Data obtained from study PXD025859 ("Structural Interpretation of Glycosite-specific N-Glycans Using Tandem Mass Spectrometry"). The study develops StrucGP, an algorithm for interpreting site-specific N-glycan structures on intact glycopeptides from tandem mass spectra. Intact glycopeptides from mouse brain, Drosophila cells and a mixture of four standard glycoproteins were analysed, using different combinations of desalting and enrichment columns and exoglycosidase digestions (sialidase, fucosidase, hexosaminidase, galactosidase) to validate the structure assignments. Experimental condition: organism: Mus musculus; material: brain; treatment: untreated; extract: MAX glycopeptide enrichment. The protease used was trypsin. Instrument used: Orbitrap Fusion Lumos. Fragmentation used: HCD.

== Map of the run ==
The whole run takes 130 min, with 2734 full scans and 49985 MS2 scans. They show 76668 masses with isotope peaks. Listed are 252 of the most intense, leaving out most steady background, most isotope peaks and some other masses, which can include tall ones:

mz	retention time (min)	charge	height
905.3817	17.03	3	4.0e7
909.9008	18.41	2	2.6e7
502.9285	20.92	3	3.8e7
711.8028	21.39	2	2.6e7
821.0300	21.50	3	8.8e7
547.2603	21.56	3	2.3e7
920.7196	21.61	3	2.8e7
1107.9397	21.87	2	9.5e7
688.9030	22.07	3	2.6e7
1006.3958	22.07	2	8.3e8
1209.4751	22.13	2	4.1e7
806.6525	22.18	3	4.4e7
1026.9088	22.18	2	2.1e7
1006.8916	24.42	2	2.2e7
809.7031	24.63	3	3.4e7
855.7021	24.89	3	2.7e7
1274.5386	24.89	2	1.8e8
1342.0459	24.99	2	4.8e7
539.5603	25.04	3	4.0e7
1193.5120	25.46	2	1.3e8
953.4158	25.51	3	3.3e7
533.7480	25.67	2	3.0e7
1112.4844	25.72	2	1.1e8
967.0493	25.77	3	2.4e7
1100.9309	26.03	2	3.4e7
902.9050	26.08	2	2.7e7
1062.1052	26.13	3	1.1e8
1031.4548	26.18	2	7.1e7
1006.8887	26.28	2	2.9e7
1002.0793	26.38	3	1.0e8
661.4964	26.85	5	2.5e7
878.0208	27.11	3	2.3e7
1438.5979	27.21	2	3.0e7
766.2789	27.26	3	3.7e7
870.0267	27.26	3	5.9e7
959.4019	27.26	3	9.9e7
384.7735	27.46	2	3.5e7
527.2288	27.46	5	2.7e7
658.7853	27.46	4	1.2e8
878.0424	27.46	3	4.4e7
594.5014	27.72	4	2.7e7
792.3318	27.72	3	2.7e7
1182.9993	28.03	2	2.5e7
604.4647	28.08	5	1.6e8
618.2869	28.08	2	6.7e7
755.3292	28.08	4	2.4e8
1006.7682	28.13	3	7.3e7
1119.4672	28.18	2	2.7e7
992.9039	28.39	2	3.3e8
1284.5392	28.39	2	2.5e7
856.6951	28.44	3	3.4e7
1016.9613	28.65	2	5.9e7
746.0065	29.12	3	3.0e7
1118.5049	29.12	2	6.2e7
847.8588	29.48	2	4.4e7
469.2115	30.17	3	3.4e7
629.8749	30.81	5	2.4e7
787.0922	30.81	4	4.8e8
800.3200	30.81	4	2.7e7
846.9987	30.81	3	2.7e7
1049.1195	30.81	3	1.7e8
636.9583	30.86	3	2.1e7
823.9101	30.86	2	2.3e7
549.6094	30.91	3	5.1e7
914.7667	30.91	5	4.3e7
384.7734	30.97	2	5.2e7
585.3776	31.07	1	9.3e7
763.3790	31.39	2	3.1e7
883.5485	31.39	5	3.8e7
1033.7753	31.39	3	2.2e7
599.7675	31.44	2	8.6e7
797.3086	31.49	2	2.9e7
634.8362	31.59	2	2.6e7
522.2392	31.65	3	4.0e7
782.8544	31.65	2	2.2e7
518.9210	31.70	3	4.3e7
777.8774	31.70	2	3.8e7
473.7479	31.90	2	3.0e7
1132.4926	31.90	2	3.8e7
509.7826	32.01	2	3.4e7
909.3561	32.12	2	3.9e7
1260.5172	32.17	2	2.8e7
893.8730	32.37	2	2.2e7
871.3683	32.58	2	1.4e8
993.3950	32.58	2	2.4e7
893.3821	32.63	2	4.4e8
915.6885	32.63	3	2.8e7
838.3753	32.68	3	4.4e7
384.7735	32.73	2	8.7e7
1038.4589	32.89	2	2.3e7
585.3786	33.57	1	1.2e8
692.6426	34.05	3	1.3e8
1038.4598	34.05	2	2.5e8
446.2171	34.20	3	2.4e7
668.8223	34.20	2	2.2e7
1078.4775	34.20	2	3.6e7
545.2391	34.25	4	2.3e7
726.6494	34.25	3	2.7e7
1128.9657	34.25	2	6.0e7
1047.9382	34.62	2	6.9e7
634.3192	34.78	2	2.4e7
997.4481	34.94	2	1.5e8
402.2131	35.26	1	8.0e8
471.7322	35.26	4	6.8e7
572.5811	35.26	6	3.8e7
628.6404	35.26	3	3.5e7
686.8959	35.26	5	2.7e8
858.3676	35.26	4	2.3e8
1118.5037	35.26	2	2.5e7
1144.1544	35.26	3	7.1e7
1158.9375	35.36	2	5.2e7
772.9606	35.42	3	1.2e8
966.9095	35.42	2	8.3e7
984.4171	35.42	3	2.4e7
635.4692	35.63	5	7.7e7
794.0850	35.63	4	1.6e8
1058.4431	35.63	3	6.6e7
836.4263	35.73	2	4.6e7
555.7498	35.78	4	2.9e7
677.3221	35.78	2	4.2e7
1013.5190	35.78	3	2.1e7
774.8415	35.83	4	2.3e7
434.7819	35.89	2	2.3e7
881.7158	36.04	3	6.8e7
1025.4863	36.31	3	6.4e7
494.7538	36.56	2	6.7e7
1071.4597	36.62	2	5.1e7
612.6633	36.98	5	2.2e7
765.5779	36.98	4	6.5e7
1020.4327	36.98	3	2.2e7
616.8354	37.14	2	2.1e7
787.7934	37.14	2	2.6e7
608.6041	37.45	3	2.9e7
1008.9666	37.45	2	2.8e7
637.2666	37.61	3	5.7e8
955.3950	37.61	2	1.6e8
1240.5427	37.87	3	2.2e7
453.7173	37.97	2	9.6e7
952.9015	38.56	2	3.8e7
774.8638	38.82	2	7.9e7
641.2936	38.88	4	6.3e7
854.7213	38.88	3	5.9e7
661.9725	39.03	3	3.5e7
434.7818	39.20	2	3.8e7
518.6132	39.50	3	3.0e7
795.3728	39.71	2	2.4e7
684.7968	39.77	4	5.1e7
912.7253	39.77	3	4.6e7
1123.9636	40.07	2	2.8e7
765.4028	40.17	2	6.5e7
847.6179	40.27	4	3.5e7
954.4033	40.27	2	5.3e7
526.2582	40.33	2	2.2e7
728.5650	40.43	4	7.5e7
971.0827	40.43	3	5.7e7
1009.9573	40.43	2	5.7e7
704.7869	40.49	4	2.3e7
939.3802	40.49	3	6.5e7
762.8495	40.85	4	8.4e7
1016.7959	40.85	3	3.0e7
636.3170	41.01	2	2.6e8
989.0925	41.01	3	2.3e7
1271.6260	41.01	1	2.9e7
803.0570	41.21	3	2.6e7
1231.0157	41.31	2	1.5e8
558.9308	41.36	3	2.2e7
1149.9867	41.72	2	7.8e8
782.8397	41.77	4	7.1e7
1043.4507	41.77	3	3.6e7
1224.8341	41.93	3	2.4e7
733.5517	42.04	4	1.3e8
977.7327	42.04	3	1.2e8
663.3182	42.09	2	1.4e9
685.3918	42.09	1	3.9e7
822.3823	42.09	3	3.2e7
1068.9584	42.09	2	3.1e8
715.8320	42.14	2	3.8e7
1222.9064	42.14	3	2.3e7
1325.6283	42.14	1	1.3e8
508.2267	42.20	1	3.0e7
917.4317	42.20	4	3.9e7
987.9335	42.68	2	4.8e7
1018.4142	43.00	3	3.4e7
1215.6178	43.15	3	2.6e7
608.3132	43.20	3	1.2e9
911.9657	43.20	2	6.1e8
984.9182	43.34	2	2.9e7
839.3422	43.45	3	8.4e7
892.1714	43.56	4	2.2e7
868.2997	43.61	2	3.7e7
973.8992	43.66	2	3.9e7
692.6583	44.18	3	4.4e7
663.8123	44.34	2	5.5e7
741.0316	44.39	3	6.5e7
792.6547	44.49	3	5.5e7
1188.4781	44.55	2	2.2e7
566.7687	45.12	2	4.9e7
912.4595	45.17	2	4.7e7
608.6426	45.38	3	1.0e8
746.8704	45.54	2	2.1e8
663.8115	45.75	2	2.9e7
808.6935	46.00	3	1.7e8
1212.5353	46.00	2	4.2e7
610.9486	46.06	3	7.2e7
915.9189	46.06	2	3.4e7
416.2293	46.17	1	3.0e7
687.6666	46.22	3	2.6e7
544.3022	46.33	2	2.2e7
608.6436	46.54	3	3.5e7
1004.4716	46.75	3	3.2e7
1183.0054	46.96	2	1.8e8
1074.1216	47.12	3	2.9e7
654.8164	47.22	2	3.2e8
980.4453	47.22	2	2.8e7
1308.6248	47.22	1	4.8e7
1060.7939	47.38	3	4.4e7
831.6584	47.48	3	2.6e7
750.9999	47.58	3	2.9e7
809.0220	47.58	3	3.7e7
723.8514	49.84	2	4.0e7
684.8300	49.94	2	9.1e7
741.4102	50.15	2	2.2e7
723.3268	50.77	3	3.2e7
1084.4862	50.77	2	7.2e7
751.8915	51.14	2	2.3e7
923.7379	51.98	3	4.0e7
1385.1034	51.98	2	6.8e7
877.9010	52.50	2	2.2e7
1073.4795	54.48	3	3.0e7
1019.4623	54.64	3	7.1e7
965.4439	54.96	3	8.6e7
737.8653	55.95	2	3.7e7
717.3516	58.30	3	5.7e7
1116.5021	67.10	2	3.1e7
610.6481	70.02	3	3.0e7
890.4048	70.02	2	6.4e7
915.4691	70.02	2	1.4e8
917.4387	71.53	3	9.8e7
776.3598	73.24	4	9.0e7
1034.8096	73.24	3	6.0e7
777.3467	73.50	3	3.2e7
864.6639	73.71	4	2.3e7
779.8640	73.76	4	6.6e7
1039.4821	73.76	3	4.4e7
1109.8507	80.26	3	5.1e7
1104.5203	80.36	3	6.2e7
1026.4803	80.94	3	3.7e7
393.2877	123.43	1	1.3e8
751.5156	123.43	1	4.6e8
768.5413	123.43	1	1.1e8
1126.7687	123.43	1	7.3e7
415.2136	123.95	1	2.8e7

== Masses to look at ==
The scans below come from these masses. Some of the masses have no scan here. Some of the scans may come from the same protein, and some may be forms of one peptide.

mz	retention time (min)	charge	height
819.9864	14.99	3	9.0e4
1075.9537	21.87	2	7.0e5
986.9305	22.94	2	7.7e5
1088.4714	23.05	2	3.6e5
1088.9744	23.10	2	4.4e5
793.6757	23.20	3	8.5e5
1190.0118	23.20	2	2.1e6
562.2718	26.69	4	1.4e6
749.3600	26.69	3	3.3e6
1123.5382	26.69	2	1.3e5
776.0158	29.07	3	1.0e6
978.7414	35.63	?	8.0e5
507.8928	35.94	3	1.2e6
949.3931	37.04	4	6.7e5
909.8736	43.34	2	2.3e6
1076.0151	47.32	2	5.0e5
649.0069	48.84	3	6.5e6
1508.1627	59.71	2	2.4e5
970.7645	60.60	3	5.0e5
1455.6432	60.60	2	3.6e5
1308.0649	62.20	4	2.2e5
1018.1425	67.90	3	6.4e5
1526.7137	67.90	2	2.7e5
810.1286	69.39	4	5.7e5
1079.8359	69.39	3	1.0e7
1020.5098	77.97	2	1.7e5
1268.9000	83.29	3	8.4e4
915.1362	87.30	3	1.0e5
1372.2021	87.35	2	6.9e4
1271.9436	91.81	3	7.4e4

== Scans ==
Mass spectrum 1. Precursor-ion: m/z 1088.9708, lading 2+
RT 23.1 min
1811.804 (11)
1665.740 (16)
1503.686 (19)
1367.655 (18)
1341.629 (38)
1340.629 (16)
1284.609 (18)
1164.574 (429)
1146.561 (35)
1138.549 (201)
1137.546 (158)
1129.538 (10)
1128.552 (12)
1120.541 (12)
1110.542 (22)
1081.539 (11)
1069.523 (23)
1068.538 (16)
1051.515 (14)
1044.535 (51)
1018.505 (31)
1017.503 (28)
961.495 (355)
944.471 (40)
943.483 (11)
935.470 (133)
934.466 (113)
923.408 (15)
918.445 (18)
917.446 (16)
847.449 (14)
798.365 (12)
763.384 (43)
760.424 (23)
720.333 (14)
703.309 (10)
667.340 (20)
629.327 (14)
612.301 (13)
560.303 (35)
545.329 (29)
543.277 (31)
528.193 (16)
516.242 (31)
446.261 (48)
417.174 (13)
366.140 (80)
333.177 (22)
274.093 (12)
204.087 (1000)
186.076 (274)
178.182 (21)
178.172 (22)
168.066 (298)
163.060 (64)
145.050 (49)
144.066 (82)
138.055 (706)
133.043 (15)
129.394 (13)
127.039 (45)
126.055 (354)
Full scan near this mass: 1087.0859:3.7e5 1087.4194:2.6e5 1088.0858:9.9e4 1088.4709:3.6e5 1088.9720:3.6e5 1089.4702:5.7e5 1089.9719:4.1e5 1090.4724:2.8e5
Ions assigned: [(204.087, "HexNAc oxonium"), (138.055, "HexNAc fragment oxonium"), (168.066, "HexNAc-2H2O oxonium"), (186.076, "HexNAc-H2O oxonium"), (1138.549, "Y1 M+1"), (1137.546, "Y1"), (935.470, "Y0 M+1"), (934.466, "Y0"), (144.066, "HexNAc fragment oxonium"), (366.140, "HexHexNAc oxonium"), (560.303, "y(5)"), (543.277, "y(5)-NH3"), (528.193, "Hex2HexNAc oxonium"), (1340.629, "Y2"), (133.043, "imm(C(cam))"), (720.333, "y(6)"), (703.309, "y(6)-NH3")]
Assignment: TLC[+57.0215]PNTTK plus an N-glycan near 1241 Da; its composition is open, taking the precursor as the M+1 isotope peak
Chance of being right: 90%

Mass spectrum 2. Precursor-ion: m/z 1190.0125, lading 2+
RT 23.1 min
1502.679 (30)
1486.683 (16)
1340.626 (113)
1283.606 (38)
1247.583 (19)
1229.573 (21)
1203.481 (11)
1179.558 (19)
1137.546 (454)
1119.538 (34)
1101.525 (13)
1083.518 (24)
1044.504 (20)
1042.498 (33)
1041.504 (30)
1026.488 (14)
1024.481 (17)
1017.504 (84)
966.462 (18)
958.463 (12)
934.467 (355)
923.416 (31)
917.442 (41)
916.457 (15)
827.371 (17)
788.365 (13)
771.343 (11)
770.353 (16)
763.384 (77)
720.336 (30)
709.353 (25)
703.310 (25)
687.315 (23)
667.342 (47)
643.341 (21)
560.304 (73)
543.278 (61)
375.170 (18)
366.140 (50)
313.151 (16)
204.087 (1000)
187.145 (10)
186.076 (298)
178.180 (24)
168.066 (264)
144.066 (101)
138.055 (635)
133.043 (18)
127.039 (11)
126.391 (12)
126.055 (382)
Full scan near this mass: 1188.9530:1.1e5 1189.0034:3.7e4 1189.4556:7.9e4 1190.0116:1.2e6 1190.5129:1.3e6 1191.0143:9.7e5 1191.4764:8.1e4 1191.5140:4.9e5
Ions assigned: [(204.087, "HexNAc oxonium"), (138.055, "HexNAc fragment oxonium"), (1137.546, "Y1"), (934.467, "Y0"), (186.076, "HexNAc-H2O oxonium"), (168.066, "HexNAc-2H2O oxonium"), (1340.626, "Y2"), (144.066, "HexNAc fragment oxonium"), (560.304, "y(5)"), (543.278, "y(5)-NH3"), (366.140, "HexHexNAc oxonium"), (1283.606, "Y1+Fuc"), (1502.679, "Y3"), (720.336, "y(6)"), (703.310, "y(6)-NH3"), (687.315, "b(6)"), (133.043, "imm(C(cam))"), (375.170, "b(3)"), (770.353, "b(7)-H2O"), (1486.683, "Y2+Fuc"), (313.151, "internal-PNT"), (788.365, "b(7)"), (187.145, "a(2)")]
Assignment: TLC[+57.0215]PNTTK plus an N-glycan near 1445 Da; its composition is open
Chance of being right: 90%

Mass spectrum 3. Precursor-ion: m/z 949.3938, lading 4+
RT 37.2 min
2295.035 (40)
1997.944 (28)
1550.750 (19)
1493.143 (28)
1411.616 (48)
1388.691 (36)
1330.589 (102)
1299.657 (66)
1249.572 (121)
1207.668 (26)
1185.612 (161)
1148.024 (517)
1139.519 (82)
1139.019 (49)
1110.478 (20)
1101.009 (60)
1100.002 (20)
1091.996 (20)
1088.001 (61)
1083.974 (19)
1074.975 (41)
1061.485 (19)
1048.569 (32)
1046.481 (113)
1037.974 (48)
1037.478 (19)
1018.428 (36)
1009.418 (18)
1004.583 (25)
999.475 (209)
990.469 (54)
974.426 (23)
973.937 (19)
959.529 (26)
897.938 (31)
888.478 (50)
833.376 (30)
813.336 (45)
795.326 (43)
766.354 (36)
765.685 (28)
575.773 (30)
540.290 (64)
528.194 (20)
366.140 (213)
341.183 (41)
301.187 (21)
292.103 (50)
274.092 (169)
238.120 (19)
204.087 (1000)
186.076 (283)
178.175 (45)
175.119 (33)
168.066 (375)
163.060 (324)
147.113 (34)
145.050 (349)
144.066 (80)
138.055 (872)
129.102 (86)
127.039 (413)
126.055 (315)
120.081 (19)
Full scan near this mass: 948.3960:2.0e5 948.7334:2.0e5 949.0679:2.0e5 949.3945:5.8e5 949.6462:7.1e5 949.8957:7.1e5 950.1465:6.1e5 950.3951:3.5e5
Ions assigned: none made
Assignment: unknown

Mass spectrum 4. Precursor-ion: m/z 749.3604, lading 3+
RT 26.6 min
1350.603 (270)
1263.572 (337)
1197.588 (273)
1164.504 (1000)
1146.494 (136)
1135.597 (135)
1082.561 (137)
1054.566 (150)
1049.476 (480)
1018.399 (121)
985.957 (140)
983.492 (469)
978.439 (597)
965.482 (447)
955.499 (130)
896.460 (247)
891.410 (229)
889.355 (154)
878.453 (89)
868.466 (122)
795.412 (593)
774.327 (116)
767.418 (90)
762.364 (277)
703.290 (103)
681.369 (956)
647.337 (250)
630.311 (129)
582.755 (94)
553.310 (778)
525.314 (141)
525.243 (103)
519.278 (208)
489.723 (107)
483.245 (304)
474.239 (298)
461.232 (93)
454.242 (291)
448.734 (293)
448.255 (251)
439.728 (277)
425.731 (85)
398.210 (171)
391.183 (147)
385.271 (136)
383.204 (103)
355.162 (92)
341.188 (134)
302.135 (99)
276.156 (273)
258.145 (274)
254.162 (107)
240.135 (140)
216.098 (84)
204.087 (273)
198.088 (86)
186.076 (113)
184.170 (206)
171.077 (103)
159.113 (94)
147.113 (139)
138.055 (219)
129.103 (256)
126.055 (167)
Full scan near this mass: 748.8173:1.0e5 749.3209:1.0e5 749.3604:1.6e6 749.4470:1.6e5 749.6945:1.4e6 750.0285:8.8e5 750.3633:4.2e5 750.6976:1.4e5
Ions assigned: [(1164.504, "y(10)"), (681.369, "b(6)"), (553.310, "b(5)"), (978.439, "y(8)"), (795.412, "b(7)"), (1049.476, "y(9)"), (983.492, "b(9)"), (965.482, "b(9)-H2O"), (1263.572, "y(11)"), (483.245, "b(9)-H2O^2+"), (448.734, "b(8)^2+"), (454.242, "b(4)"), (439.728, "b(8)-H2O^2+"), (762.364, "y(6)"), (258.145, "y(2)-H2O"), (276.156, "y(2)"), (1197.588, "b(11)"), (1350.603, "y(12)"), (129.103, "y(1)-H2O"), (647.337, "y(5)"), (896.460, "b(8)"), (891.410, "y(7)"), (519.278, "y(4)"), (398.210, "b(7)^2+"), (1054.566, "a(10)"), (391.183, "y(3)"), (525.314, "a(5)"), (985.957, "b(18)^2+"), (147.113, "y(1)"), (1082.561, "b(10)"), (1146.494, "y(10)-H2O"), (341.188, "b(6)^2+"), (955.499, "a(9)"), (630.311, "y(5)-NH3"), (868.466, "a(8)"), (489.723, "y(8)^2+"), (254.162, "b(2)"), (525.243, "y(9)^2+"), (383.204, "b(3)"), (302.135, "internal-SVD"), (582.755, "y(10)^2+"), (767.418, "a(7)"), (878.453, "b(8)-H2O"), (198.088, "internal-NT-H2O"), (216.098, "internal-NT")]
Assignment: RPEAVQNTSVDASEDQKDEK
Chance of being right: 99%

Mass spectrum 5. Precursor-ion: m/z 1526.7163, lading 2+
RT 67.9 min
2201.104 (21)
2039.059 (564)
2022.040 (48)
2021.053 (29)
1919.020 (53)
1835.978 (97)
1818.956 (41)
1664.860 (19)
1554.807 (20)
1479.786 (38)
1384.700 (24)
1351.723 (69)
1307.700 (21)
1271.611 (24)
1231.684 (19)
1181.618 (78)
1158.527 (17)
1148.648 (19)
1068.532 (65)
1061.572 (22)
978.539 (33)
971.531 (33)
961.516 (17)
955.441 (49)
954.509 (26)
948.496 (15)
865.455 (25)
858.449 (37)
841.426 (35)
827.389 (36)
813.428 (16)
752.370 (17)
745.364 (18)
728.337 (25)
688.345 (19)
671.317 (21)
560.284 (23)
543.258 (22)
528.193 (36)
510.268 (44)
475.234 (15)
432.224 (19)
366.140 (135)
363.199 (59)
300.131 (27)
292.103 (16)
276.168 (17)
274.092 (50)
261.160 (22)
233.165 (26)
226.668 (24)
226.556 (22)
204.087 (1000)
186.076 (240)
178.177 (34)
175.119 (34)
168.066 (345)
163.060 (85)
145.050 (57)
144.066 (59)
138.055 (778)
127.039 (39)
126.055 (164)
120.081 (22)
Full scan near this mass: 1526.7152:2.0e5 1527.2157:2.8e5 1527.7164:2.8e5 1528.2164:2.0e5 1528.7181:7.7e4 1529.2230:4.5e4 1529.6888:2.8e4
Ions assigned: [(204.087, "HexNAc oxonium"), (138.055, "HexNAc fragment oxonium"), (2039.059, "Y1"), (168.066, "HexNAc-2H2O oxonium"), (186.076, "HexNAc-H2O oxonium"), (366.140, "HexHexNAc oxonium"), (1835.978, "Y0"), (363.199, "y(3)"), (144.066, "HexNAc fragment oxonium"), (510.268, "y(4)"), (858.449, "b(8)"), (528.193, "Hex2HexNAc oxonium"), (841.426, "b(8)-NH3"), (175.119, "y(1)"), (971.531, "b(9)"), (978.539, "y(8)"), (300.131, "internal-NGQ"), (954.509, "b(9)-NH3"), (233.165, "a(2)"), (865.455, "y(7)"), (728.337, "b(7)-NH3"), (560.284, "b(5)"), (120.081, "imm(F)"), (543.258, "b(5)-NH3"), (261.160, "b(2)"), (671.317, "b(6)-NH3"), (432.224, "b(4)"), (688.345, "b(6)"), (1148.648, "y(10)"), (745.364, "b(7)"), (752.370, "y(6)"), (961.516, "y(8)-NH3"), (276.168, "y(2)")]
Assignment: LFNGQQGIIIQNFSTR, glycosylated (about 1216 Da of glycan, composition uncertain)
Chance of being right: 90%

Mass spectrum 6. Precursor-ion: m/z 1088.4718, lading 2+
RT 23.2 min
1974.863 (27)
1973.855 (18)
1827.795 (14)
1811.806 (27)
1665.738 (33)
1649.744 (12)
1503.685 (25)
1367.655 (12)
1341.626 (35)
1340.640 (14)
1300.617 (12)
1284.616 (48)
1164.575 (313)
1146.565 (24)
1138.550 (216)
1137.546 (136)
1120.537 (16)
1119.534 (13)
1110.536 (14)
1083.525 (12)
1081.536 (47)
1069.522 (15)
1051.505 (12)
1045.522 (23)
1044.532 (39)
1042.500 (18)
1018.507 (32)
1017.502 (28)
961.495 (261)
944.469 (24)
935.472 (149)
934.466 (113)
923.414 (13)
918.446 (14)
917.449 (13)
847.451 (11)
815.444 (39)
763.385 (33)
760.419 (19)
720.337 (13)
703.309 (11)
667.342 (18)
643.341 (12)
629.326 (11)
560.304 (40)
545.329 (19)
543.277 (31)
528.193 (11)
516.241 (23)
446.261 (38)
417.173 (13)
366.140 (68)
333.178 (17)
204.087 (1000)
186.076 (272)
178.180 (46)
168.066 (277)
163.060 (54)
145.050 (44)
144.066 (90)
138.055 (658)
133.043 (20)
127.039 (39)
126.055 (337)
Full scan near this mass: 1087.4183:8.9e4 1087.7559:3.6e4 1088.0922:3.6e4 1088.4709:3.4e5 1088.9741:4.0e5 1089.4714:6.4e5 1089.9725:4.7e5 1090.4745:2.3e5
Ions assigned: [(204.087, "HexNAc oxonium"), (138.055, "HexNAc fragment oxonium"), (168.066, "HexNAc-2H2O oxonium"), (186.076, "HexNAc-H2O oxonium"), (1137.546, "Y1"), (934.466, "Y0"), (144.066, "HexNAc fragment oxonium"), (366.140, "HexHexNAc oxonium"), (560.304, "y(5)"), (543.277, "y(5)-NH3"), (133.043, "imm(C(cam))"), (1340.640, "Y2"), (720.337, "y(6)"), (528.193, "Hex2HexNAc oxonium"), (703.309, "y(6)-NH3")]
Assignment: TLC[+57.0215]PNTTK plus an N-glycan near 1241 Da; its composition is open
Chance of being right: 90%

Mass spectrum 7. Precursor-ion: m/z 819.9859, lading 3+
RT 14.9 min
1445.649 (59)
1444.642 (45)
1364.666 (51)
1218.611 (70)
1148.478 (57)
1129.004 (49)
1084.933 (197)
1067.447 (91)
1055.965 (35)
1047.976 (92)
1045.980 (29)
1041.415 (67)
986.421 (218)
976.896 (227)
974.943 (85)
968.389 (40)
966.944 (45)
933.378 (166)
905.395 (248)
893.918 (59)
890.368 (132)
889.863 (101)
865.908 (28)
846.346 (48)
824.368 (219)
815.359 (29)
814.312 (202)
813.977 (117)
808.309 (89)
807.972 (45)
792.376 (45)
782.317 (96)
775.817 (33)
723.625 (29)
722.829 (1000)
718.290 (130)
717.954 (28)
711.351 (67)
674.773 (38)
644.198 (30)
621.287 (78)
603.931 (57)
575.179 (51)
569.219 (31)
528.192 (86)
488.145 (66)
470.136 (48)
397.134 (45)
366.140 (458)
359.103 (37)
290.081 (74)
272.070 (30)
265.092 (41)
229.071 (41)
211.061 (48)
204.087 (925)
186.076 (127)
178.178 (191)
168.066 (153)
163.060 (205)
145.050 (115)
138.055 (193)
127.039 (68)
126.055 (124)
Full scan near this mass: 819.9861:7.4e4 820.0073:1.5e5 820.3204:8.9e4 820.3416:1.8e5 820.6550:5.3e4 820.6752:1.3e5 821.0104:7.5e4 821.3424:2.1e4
Ions assigned: [(976.896, "y(18)^2+"), (814.312, "precursor-NH3^3+"), (1084.933, "y(20)^2+"), (933.378, "y(17)^2+"), (890.368, "y(16)^2+ M+1"), (718.290, "y(13)^2+"), (813.977, "precursor-H2O^3+"), (889.863, "y(16)^2+"), (782.317, "y(14)^2+"), (290.081, "b(2)"), (1041.415, "y(19)^2+"), (488.145, "b(4)-H2O"), (575.179, "b(5)-H2O"), (846.346, "y(15)^2+"), (968.389, "y(18)-NH3^2+"), (674.773, "y(12)^2+"), (359.103, "b(3)-H2O"), (272.070, "b(2)-H2O"), (723.625, "y(20)^3+")]
Assignment: EC[+57.0215]SESSSQQSSQQSSHDDDSSR
Chance of being right: 90%

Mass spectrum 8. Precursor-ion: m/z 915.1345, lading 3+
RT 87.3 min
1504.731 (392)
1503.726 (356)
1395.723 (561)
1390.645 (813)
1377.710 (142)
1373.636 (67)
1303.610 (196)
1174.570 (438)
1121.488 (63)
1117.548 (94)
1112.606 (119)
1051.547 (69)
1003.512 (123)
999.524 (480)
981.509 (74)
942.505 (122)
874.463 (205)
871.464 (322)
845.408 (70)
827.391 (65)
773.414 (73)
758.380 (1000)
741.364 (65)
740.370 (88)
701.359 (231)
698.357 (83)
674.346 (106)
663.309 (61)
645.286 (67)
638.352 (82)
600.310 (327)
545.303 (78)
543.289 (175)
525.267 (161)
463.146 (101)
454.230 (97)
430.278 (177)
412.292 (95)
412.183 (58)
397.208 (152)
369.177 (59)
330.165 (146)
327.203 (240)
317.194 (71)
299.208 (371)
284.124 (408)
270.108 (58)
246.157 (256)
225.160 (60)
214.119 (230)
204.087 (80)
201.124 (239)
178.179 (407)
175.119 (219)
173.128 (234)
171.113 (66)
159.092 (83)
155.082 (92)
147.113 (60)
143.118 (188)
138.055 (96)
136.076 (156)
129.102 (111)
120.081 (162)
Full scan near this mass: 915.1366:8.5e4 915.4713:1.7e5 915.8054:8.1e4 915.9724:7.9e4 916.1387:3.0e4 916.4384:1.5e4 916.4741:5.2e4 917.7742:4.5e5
Ions assigned: [(758.380, "y(8)"), (1395.723, "y(15)"), (999.524, "y(11)"), (284.124, "internal-PGE"), (600.310, "y(6)"), (871.464, "y(9)"), (246.157, "y(2)"), (201.124, "b(2)"), (173.128, "a(2)"), (701.359, "y(7)"), (175.119, "y(1)"), (143.118, "internal-LG-CO"), (543.289, "y(5)"), (120.081, "imm(F)"), (525.267, "internal-PGELGA"), (397.208, "internal-PGEL"), (330.165, "b(3)"), (1377.710, "y(15)-H2O"), (942.505, "y(10)"), (1112.606, "y(12)"), (454.230, "internal-PGELG"), (155.082, "internal-PG"), (740.370, "y(8)-H2O"), (981.509, "y(11)-H2O"), (845.408, "b(8)-H2O"), (171.113, "internal-LG"), (369.177, "internal-PAEA")]
Assignment: SIELDGTFVGTEVPGELGALGTGPAEAR
Chance of being right: 90%
Probably mixed in: GVGIISEGNETVEDIAAR (2+), giving b(3) 214.119, y(3) 317.194, b(4) 327.203, y(4) 430.278, y(5) 545.303, y(6) 674.346, y(7) 773.414, y(8) 874.463, y(9) 1003.512, y(10) 1117.548, y(11) 1174.570, y(12) 1303.610, y(13) 1390.645, y(14) 1503.726

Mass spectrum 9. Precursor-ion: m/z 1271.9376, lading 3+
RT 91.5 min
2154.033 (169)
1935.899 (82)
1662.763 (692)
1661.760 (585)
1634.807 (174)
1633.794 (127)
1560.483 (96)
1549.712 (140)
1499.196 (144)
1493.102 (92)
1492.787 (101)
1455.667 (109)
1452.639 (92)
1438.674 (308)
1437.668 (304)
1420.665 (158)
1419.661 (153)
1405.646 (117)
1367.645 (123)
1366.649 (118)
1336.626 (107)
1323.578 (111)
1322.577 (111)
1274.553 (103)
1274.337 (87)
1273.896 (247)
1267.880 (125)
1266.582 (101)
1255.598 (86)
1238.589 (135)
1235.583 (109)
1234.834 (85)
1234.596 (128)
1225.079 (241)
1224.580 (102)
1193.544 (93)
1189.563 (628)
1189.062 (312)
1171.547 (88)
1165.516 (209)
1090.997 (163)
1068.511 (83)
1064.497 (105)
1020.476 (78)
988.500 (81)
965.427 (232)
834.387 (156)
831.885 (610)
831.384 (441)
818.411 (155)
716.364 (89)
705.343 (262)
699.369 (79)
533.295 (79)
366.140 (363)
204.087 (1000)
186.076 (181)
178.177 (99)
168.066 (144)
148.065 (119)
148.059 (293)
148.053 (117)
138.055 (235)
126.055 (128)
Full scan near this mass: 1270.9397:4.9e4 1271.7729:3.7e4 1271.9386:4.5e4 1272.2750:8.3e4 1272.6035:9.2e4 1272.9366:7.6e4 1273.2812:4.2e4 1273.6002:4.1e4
Ions assigned: [(1662.763, "y(15) M+1"), (1189.563, "y(22)^2+ M+1"), (831.885, "y(15)^2+ M+1"), (1661.760, "y(15)"), (831.384, "y(15)^2+"), (1189.062, "y(22)^2+"), (1438.674, "b(15) M+1"), (1437.668, "b(15)"), (705.343, "y(7)"), (1225.079, "y(23)^2+ M+1"), (965.427, "y(9)"), (1634.807, "b(17) M+1"), (1090.997, "y(20)^2+"), (1420.665, "b(15)-H2O M+1"), (834.387, "y(8)"), (1419.661, "b(15)-H2O"), (1633.794, "b(17)"), (1367.645, "b(14) M+1"), (1366.649, "b(14)"), (1323.578, "y(12) M+1"), (1322.577, "y(12)"), (1064.497, "y(10)"), (1224.580, "y(23)^2+"), (1193.544, "y(11)"), (1171.547, "y(34)^3+"), (988.500, "b(10)-H2O"), (699.369, "b(7)-H2O"), (533.295, "y(5)")]
Assignment: SITNSTLTSTGSSEAPVSFDGLPLEEEVMEGDGSLEK
Chance of being right: 90%

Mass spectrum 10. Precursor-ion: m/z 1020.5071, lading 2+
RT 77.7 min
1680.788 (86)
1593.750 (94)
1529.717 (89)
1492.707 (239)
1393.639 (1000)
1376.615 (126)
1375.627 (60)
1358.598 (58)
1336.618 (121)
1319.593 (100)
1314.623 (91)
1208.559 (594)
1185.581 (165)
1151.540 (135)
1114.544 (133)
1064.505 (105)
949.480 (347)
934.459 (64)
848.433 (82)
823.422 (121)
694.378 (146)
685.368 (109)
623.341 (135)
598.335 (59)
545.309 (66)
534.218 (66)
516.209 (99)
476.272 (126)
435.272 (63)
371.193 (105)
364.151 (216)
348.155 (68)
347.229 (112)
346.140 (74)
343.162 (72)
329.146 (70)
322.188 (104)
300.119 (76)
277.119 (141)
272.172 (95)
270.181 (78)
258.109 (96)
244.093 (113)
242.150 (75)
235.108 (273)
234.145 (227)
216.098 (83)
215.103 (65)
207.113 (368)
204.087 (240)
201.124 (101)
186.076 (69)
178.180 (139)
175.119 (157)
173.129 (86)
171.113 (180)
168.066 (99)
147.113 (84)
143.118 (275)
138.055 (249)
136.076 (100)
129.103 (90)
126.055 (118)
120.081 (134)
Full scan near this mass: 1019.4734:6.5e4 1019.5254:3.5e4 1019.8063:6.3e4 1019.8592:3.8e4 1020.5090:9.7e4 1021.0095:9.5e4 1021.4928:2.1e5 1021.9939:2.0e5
Ions assigned: [(1208.559, "y(10)"), (143.118, "a(2)"), (171.113, "b(2)"), (175.119, "y(1)"), (120.081, "imm(F)"), (1336.618, "y(11)"), (685.368, "b(6)-H2O"), (136.076, "imm(Y)"), (1319.593, "y(11)-NH3")]
Assignment: AVQLYQQTANVFENEER at M+1
Chance of being right: 25%
Alternative assignments: QSGFSLSGTQVDEGVRSASK (prob. 20%)
The evidence is split between these peptides.

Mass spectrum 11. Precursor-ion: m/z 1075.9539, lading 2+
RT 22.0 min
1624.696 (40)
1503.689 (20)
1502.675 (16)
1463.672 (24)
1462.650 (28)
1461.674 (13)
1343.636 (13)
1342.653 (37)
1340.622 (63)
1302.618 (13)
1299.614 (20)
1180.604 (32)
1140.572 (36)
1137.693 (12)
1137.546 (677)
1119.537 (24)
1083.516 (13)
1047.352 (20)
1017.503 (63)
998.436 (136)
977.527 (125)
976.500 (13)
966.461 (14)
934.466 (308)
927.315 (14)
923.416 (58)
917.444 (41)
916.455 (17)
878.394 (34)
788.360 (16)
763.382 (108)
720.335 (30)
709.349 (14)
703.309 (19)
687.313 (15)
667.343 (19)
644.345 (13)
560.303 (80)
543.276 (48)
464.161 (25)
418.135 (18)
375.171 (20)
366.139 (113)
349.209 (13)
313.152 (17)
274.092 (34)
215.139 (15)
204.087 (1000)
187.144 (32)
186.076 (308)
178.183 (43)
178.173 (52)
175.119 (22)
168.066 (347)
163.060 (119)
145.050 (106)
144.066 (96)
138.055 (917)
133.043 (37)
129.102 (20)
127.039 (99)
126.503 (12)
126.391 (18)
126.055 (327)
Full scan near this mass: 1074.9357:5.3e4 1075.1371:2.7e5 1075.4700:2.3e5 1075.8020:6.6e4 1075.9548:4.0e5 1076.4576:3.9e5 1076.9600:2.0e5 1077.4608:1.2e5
Ions assigned: [(204.087, "HexNAc oxonium"), (138.055, "HexNAc fragment oxonium"), (1137.546, "Y1"), (168.066, "HexNAc-2H2O oxonium"), (934.466, "Y0"), (186.076, "HexNAc-H2O oxonium"), (366.139, "HexHexNAc oxonium"), (144.066, "HexNAc fragment oxonium"), (560.303, "y(5)"), (1340.622, "Y2"), (543.276, "y(5)-NH3"), (133.043, "imm(C(cam))"), (187.144, "a(2)"), (720.335, "y(6)"), (375.171, "b(3)"), (129.102, "y(1)-H2O"), (1503.689, "Y3 M+1"), (703.309, "y(6)-NH3"), (313.152, "internal-PNT"), (1502.675, "Y3"), (788.360, "b(7)"), (215.139, "b(2)"), (687.313, "b(6)"), (349.209, "y(3)")]
Assignment: TLC[+57.0215]PN[+1216.4229]TTK
Chance of being right: 90%

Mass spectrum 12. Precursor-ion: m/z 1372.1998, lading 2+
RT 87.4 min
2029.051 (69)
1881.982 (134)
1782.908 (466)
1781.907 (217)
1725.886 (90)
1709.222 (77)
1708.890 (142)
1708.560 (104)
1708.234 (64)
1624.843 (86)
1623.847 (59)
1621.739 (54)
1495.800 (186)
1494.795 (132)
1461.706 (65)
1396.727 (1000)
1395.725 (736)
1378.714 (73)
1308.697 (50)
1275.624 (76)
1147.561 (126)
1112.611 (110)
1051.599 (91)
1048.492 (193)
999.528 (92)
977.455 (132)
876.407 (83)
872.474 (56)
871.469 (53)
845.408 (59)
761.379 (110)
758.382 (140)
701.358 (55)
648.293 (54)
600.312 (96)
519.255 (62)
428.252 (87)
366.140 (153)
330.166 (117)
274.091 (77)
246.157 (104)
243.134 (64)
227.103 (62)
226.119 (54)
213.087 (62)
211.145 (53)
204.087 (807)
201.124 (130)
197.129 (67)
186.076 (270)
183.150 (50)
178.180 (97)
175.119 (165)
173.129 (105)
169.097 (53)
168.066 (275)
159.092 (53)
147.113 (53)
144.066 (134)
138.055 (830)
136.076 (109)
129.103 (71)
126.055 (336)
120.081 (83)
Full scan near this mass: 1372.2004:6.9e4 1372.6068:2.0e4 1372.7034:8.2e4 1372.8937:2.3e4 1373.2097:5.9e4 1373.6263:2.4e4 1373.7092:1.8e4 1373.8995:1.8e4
The same neutral mass as scan 8, in a different charge state and at about the same time. Shared peaks include that scan's y(2), y(6), y(7), y(8), y(9), y(11), y(12) and y(15).
Ions assigned: [(1396.727, "y(15) M+1"), (1395.725, "y(15)"), (1781.907, "y(19)"), (1495.800, "y(16) M+1"), (175.119, "y(1)"), (758.382, "y(8)"), (1494.795, "y(16)"), (201.124, "b(2)"), (330.166, "b(3)"), (1112.611, "y(12)"), (173.129, "a(2)"), (246.157, "y(2)"), (600.312, "y(6)"), (999.528, "y(11)"), (1624.843, "y(17) M+1"), (120.081, "imm(F)"), (1623.847, "y(17)"), (845.408, "b(8)-H2O"), (872.474, "y(9) M+1"), (701.358, "y(7)"), (226.119, "internal-GPA"), (871.469, "y(9)")]
Assignment: SIELDGTFVGTEVPGELGALGTGPAEAR
Chance of being right: 99%

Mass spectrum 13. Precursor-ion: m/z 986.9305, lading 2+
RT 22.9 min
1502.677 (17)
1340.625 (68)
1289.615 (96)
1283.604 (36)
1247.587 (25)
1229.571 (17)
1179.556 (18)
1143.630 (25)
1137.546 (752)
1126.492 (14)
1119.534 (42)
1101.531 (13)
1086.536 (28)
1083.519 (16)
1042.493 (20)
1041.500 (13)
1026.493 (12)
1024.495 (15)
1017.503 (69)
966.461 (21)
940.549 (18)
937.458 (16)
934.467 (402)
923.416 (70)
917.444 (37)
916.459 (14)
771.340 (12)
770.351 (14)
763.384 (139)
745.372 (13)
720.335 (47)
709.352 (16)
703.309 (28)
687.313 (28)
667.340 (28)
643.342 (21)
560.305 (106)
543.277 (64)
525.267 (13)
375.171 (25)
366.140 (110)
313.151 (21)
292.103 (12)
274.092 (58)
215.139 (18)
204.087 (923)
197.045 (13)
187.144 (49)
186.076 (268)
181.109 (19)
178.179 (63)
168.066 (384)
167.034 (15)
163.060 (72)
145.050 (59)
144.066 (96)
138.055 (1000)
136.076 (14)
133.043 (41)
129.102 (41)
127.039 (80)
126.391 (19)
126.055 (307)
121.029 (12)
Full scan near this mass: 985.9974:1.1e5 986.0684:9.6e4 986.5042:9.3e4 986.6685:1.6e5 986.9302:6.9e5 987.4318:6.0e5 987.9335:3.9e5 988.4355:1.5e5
Ions assigned: [(138.055, "HexNAc fragment oxonium"), (204.087, "HexNAc oxonium"), (1137.546, "Y1"), (934.467, "Y0"), (168.066, "HexNAc-2H2O oxonium"), (186.076, "HexNAc-H2O oxonium"), (366.140, "HexHexNAc oxonium"), (560.305, "y(5)"), (144.066, "HexNAc fragment oxonium"), (1340.625, "Y2"), (543.277, "y(5)-NH3"), (187.144, "a(2)"), (720.335, "y(6)"), (129.102, "y(1)-H2O"), (133.043, "imm(C(cam))"), (1283.604, "Y1+Fuc"), (687.313, "b(6)"), (703.309, "y(6)-NH3"), (375.171, "b(3)"), (313.151, "internal-PNT"), (215.139, "b(2)"), (1502.677, "Y3"), (770.351, "b(7)-H2O"), (771.340, "b(7)-NH3")]
Assignment: TLC[+57.0215]PNTTK with an N-glycan of about 1038 Da, composition not settled
Chance of being right: 90%

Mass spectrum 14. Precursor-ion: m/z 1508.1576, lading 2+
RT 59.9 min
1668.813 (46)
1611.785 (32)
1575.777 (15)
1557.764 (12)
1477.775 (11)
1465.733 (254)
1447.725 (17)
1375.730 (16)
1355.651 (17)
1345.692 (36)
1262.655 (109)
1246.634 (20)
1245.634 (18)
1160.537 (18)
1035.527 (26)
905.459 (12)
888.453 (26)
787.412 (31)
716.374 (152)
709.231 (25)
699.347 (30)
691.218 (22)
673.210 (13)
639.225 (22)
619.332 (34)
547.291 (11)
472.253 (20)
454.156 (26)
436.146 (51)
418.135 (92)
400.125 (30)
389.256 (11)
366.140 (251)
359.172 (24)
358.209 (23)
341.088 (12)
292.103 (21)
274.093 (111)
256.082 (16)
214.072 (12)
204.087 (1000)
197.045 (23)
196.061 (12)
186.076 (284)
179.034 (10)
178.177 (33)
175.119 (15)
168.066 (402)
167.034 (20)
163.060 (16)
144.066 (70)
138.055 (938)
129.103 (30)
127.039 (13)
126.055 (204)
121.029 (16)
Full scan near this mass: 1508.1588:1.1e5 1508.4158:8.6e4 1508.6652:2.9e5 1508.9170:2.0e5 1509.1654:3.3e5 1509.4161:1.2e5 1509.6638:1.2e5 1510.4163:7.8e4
Ions assigned: [(204.087, "HexNAc oxonium"), (138.055, "HexNAc fragment oxonium"), (168.066, "HexNAc-2H2O oxonium"), (186.076, "HexNAc-H2O oxonium"), (1465.733, "Y1"), (366.140, "HexHexNAc oxonium"), (716.374, "y(6)"), (1262.655, "Y0"), (144.066, "HexNAc fragment oxonium"), (1668.813, "Y2"), (1611.785, "Y1+Fuc"), (787.412, "y(7)"), (699.347, "y(6)-NH3"), (129.103, "y(1)-H2O"), (1035.527, "y(9)"), (888.453, "y(8)"), (359.172, "internal-PFN"), (358.209, "y(3)"), (472.253, "y(4)"), (905.459, "b(8)"), (547.291, "b(5)")]
Assignment: INFTAPFNPNK, glycosylated (about 1753 Da of glycan, composition uncertain)
Chance of being right: 90%

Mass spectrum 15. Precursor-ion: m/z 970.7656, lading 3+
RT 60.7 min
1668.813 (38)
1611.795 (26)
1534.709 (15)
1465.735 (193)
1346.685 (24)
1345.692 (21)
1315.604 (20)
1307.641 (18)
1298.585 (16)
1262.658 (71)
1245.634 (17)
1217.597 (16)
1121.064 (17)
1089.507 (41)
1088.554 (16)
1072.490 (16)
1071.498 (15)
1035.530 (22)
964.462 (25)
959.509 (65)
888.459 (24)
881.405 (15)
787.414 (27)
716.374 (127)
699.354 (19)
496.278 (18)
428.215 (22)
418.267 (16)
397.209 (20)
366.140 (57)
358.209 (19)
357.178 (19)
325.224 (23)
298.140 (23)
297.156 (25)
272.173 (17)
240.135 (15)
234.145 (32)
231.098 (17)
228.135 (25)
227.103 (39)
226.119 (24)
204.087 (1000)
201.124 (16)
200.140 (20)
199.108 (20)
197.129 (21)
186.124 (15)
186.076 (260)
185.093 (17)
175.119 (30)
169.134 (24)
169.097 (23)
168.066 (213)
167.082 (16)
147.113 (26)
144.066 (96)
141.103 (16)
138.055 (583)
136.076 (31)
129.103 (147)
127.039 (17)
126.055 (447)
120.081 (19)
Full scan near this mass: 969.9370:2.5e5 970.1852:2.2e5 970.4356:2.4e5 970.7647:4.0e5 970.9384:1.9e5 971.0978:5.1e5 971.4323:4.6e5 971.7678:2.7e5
Ions assigned: [(204.087, "HexNAc oxonium"), (138.055, "HexNAc fragment oxonium"), (186.076, "HexNAc-H2O oxonium"), (168.066, "HexNAc-2H2O oxonium"), (1465.735, "Y1"), (129.103, "y(1)-H2O"), (716.374, "y(6)"), (144.066, "HexNAc fragment oxonium"), (1262.658, "Y0"), (366.140, "HexHexNAc oxonium"), (1668.813, "Y2"), (787.414, "y(7)"), (147.113, "y(1)"), (1611.795, "Y1+Fuc"), (228.135, "b(2)"), (888.459, "y(8)"), (169.097, "internal-AP"), (1035.530, "y(9)"), (200.140, "a(2)"), (358.209, "y(3)"), (120.081, "imm(F)"), (699.354, "y(6)-NH3"), (141.103, "internal-AP-CO")]
Assignment: IN[+1647.6132]FTAPFNPNK
Chance of being right: 90%

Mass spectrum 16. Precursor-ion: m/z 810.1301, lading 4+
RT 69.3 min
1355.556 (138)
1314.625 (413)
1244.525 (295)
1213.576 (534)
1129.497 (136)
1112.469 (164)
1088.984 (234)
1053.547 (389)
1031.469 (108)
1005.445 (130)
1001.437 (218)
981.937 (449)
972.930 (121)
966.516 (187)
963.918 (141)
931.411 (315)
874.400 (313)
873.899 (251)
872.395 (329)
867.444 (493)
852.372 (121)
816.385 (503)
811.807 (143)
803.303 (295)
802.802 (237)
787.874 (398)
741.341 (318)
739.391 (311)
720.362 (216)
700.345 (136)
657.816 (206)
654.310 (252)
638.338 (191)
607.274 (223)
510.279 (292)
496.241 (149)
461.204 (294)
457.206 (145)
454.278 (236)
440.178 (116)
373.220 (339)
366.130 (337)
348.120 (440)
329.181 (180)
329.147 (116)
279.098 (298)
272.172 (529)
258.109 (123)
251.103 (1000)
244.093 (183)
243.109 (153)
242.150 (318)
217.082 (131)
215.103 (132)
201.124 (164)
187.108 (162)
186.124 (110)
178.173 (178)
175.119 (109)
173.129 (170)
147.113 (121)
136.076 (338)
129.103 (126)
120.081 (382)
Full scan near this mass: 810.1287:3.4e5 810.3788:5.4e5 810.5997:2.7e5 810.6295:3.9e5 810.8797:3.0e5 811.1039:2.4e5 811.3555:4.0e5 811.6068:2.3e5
Ions assigned: [(251.103, "a(2)"), (1213.576, "y(10)"), (272.172, "y(2)"), (816.385, "y(14)^2+"), (867.444, "y(7)"), (981.937, "y(17)^2+"), (348.120, "b(3)-H2O"), (1314.625, "y(11)"), (787.874, "y(13)^2+"), (1053.547, "y(9)"), (373.220, "y(3)"), (136.076, "imm(Y)"), (366.130, "b(3)"), (242.150, "internal-LQ"), (931.411, "y(16)^2+"), (874.400, "y(15)^2+ M+1"), (739.391, "y(6)"), (279.098, "b(2)"), (461.204, "b(4)-H2O"), (510.279, "y(4)"), (873.899, "y(15)^2+"), (1088.984, "y(19)^2+"), (607.274, "b(5)"), (720.362, "b(6)"), (657.816, "y(11)^2+"), (638.338, "y(5)"), (966.516, "y(8)"), (329.181, "internal-SLQ"), (173.129, "internal-SL-CO"), (201.124, "internal-SL"), (187.108, "internal-SV"), (243.109, "internal-QN"), (457.206, "internal-QNVD"), (215.103, "internal-VD"), (217.082, "internal-TD"), (972.930, "y(17)-H2O^2+"), (329.147, "internal-NVD"), (175.119, "y(1)"), (1031.469, "y(18)^2+")]
Assignment: DYSLQIQNVDVTDDGPYTC[+57.0215]SVQTQHTPR
Chance of being right: 99%

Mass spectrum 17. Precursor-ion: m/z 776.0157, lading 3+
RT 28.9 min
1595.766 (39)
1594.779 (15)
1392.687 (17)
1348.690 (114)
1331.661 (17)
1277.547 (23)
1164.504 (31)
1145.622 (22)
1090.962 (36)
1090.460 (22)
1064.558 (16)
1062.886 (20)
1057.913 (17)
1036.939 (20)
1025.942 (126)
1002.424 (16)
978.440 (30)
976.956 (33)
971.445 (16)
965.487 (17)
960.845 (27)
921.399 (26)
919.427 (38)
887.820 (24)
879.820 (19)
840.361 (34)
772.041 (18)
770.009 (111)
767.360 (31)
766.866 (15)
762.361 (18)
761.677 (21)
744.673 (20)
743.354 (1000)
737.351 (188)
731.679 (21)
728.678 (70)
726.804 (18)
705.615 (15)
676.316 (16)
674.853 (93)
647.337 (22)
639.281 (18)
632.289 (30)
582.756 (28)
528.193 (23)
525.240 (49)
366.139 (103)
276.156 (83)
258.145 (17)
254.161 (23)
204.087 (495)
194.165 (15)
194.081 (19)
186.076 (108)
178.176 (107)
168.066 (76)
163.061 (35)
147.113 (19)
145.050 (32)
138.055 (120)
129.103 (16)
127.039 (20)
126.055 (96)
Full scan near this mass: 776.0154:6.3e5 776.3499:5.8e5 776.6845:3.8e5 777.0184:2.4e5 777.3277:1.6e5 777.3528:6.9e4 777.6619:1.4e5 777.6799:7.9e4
Compared with scan 4, the neutral mass is about 79.97 Da heavier. Recurring here: scan 4's y(1), y(2), y(5), y(6), y(8), y(9)^2+, y(10) and y(10)^2+. Shifted by that mass, divided by the ion's charge: scan 4's b(11) to 1277.547, b(18)^2+ to 1025.942.
Ions assigned: [(743.354, "precursor-H3PO4^3+"), (1025.942, "b(18)^2+"), (770.009, "precursor-H2O^3+"), (276.156, "y(2)"), (525.240, "y(9)^2+"), (1090.962, "b(19)^2+ M+1"), (976.956, "b(18)-H3PO4^2+"), (1164.504, "y(10)"), (632.289, "y(11)^2+"), (978.440, "y(8)"), (582.756, "y(10)^2+"), (254.161, "b(2)"), (1277.547, "b(11)"), (647.337, "y(5)"), (1090.460, "b(19)^2+"), (1036.939, "y(18)^2+"), (147.113, "y(1)"), (762.361, "y(6)"), (639.281, "b(11)^2+"), (258.145, "y(2)-H2O"), (965.487, "b(9)-H3PO4"), (1064.558, "b(10)-H3PO4"), (129.103, "y(1)-H2O")]
Assignment: RPEAVQNTS[+79.9663]VDASEDQKDEK
Chance of being right: 60%
Alternative assignments: RPEAVQNT[+79.9663]SVDASEDQKDEK (prob. 35%)
The peaks do not settle the modification site.

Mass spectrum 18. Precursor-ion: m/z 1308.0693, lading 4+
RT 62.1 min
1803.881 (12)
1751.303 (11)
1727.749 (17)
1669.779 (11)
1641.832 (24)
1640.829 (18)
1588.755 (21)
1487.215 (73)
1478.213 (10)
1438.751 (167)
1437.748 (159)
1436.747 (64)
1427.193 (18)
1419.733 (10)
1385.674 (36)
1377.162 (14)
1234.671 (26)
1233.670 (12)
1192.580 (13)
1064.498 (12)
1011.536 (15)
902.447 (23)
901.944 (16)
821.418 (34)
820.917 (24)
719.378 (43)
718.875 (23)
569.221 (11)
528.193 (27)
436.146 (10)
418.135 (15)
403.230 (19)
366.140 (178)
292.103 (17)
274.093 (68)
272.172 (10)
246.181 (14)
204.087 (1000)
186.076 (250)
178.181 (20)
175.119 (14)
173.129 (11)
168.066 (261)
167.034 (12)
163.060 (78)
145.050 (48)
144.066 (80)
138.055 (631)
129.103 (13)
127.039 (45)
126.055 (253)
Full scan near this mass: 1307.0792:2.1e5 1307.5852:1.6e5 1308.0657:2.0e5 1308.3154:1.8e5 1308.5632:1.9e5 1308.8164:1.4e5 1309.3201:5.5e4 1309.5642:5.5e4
Ions assigned: none made
Assignment: no reliable match

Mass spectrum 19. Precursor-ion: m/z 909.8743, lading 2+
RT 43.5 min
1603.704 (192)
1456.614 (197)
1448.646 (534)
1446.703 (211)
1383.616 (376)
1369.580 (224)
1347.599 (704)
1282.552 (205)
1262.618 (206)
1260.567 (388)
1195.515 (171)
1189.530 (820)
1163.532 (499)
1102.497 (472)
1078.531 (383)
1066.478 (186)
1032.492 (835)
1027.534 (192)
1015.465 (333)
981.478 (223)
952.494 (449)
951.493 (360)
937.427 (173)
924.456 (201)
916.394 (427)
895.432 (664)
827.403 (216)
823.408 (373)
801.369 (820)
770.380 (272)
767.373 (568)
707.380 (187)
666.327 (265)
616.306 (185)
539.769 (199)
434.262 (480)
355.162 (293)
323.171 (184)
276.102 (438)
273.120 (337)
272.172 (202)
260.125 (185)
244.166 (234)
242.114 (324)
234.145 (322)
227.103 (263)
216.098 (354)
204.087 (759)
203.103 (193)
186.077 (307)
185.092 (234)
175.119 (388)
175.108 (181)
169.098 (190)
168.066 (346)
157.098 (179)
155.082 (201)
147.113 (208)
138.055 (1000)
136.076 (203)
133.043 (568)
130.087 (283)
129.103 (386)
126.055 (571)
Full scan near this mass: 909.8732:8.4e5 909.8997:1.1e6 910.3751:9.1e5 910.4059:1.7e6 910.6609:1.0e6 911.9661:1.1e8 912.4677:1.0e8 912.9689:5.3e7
Ions assigned: [(133.043, "imm(C(cam))"), (434.262, "y(4)"), (129.103, "y(1)-H2O"), (234.145, "y(2)"), (130.087, "y(1)-NH3"), (185.092, "b(2)-H2O"), (1369.580, "y(12)"), (147.113, "y(1)"), (1282.552, "y(11)"), (1456.614, "y(13)"), (203.103, "b(2)"), (707.380, "y(6)"), (1066.478, "y(9)"), (175.108, "a(2)"), (937.427, "y(8)"), (1195.515, "y(10)")]
Assignment: TTC[+57.0215]SSSEEDDC[+57.0215]ISLSK
Chance of being right: 90%

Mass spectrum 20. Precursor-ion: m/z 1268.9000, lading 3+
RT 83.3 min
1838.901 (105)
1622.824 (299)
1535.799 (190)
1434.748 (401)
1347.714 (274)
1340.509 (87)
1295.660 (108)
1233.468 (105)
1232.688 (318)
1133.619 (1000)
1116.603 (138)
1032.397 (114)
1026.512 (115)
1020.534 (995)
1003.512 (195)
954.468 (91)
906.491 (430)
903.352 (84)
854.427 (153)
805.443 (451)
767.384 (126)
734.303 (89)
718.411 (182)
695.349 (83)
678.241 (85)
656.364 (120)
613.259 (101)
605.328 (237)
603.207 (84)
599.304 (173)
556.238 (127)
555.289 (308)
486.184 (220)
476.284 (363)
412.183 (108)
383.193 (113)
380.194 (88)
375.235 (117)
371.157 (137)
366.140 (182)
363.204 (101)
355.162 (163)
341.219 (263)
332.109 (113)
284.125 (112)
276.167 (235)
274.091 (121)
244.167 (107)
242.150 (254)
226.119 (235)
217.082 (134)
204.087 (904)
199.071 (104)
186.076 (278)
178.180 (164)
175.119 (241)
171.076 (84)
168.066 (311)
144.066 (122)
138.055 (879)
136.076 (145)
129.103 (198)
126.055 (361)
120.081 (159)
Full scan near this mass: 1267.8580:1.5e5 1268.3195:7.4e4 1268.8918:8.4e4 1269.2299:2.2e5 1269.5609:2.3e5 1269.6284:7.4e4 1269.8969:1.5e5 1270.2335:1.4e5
Ions assigned: [(1133.619, "y(10)"), (1020.534, "y(9)"), (805.443, "y(7)"), (906.491, "y(8)"), (1434.748, "y(13)"), (476.284, "y(4)"), (1232.688, "y(11)"), (1622.824, "y(15)"), (1347.714, "y(12)"), (175.119, "y(1)"), (605.328, "y(5)"), (276.167, "y(2)"), (226.119, "internal-PQ"), (486.184, "internal-PSADD"), (1003.512, "y(9)-NH3"), (1535.799, "y(14)"), (718.411, "y(6)"), (355.162, "internal-PQE"), (120.081, "imm(F)"), (371.157, "internal-PSAD"), (217.082, "internal-SE"), (556.238, "internal-PQESN"), (375.235, "y(3)"), (1032.397, "b(10)"), (332.109, "internal-SED"), (412.183, "internal-GPQE"), (1233.468, "b(12)"), (1838.901, "y(17)"), (199.071, "internal-SE-H2O"), (678.241, "b(7)"), (603.207, "b(6)-H2O"), (903.352, "b(9)")]
Assignment: SMSEDAGPQESNPSADDFTSESTSDVLNTSLETVTR
Chance of being right: 99%

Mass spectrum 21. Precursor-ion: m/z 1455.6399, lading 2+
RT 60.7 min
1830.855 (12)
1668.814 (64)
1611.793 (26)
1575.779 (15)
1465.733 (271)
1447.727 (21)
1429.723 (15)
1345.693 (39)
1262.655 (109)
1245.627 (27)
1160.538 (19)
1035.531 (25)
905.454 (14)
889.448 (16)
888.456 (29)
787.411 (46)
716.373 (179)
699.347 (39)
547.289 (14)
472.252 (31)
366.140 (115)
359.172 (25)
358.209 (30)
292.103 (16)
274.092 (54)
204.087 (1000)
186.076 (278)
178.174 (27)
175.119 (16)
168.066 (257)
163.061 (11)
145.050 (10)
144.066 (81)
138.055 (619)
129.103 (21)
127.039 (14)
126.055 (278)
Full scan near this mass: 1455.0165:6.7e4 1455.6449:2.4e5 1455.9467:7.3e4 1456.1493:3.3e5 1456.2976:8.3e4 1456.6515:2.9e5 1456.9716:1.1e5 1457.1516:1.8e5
Ions assigned: [(204.087, "HexNAc oxonium"), (138.055, "HexNAc fragment oxonium"), (186.076, "HexNAc-H2O oxonium"), (1465.733, "Y1"), (168.066, "HexNAc-2H2O oxonium"), (716.373, "y(6)"), (366.140, "HexHexNAc oxonium"), (1262.655, "Y0"), (144.066, "HexNAc fragment oxonium"), (1668.814, "Y2"), (787.411, "y(7)"), (699.347, "y(6)-NH3"), (472.252, "y(4)"), (358.209, "y(3)"), (888.456, "y(8)"), (1611.793, "Y1+Fuc"), (359.172, "internal-PFN"), (1035.531, "y(9)"), (129.103, "y(1)-H2O"), (547.289, "b(5)"), (905.454, "b(8)"), (1830.855, "Y3")]
Assignment: INFTAPFNPNK plus an N-glycan near 1648 Da; its composition is open
Chance of being right: 90%

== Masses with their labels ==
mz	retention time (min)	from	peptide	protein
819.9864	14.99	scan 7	EC[+57.0215]SESSSQQSSQQSSHDDDSSR	Gramd1b (or a close relative)
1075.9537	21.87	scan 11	TLC[+57.0215]PN[+1216.4229]TTK	Grm3
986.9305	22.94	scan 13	TLC[+57.0215]PNTTK carrying about 1038 Da of N-glycan of unsettled composition	Grm3
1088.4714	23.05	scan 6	TLC[+57.0215]PNTTK plus an N-glycan near 1241 Da; its composition is open	Grm3
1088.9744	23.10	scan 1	TLC[+57.0215]PNTTK plus an N-glycan near 1241 Da; its composition is open, taking the precursor as the M+1 isotope peak	Grm3
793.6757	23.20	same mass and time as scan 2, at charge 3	TLC[+57.0215]PNTTK plus an N-glycan near 1445 Da; its composition is open	Grm3
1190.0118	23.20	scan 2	TLC[+57.0215]PNTTK with an N-glycan of about 1445 Da, composition not settled	Grm3
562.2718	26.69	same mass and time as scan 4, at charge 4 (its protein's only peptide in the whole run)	RPEAVQNTSVDASEDQKDEK	Pde2a (rests on one peptide)
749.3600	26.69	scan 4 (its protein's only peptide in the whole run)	RPEAVQNTSVDASEDQKDEK	Pde2a (rests on one peptide)
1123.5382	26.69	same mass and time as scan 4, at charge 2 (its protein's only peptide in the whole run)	RPEAVQNTSVDASEDQKDEK	Pde2a (rests on one peptide)
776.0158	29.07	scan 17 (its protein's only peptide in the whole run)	RPEAVQNTS[+79.9663]VDASEDQKDEK (site uncertain)	Pde2a (rests on one peptide)
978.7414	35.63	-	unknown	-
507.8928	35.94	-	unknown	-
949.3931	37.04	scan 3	unknown	-
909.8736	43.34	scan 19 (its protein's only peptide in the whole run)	TTC[+57.0215]SSSEEDDC[+57.0215]ISLSK	Mtfr1l (rests on one peptide)
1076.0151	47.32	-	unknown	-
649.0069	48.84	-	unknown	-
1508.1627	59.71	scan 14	INFTAPFNPNK with an N-glycan of about 1753 Da, composition not settled	Grm3
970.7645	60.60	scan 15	IN[+1647.6132]FTAPFNPNK	Grm3
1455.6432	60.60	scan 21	INFTAPFNPNK, glycosylated (about 1648 Da of glycan, composition uncertain)	Grm3
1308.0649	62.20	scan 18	unknown	-
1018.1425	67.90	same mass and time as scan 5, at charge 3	LFNGQQGIIIQNFSTR with an N-glycan of about 1216 Da, composition not settled	Negr1
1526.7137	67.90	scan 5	LFNGQQGIIIQNFSTR plus an N-glycan near 1216 Da; its composition is open	Negr1
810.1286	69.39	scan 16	DYSLQIQNVDVTDDGPYTC[+57.0215]SVQTQHTPR	Negr1
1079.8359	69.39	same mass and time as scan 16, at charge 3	DYSLQIQNVDVTDDGPYTC[+57.0215]SVQTQHTPR	Negr1
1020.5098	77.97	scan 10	AVQLYQQTANVFENEER at M+1 (only a guess)	Napg, if the peptide is right
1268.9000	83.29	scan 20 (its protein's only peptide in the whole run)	SMSEDAGPQESNPSADDFTSESTSDVLNTSLETVTR	Avl9 (rests on one peptide)
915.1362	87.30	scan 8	SIELDGTFVGTEVPGELGALGTGPAEAR	Slc8a2
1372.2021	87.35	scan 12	SIELDGTFVGTEVPGELGALGTGPAEAR	Slc8a2
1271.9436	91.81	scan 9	SITNSTLTSTGSSEAPVSFDGLPLEEEVMEGDGSLEK	Gramd1b (or a close relative)

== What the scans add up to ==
- Scans 1, 2, 6, 11, 13, 14, 15 and 21: 2 peptides of Metabotropic glutamate receptor 3 (Grm3, Q9QYS2). These scans cover residues 410-417 and 438-448 of its 879 residues.
- Scans 5 and 16: 2 peptides of Neuronal growth regulator 1 (Negr1, Q80Z24). These scans cover residues 94-121 and 258-273 of its 348 residues.
- Scans 7 and 9: 2 peptides of Isoform 4 of Protein Aster-B (Gramd1b, Q80TI0-4). These scans cover residues 121-142 and 425-461 of its 878 residues. Each could also come from a close relative.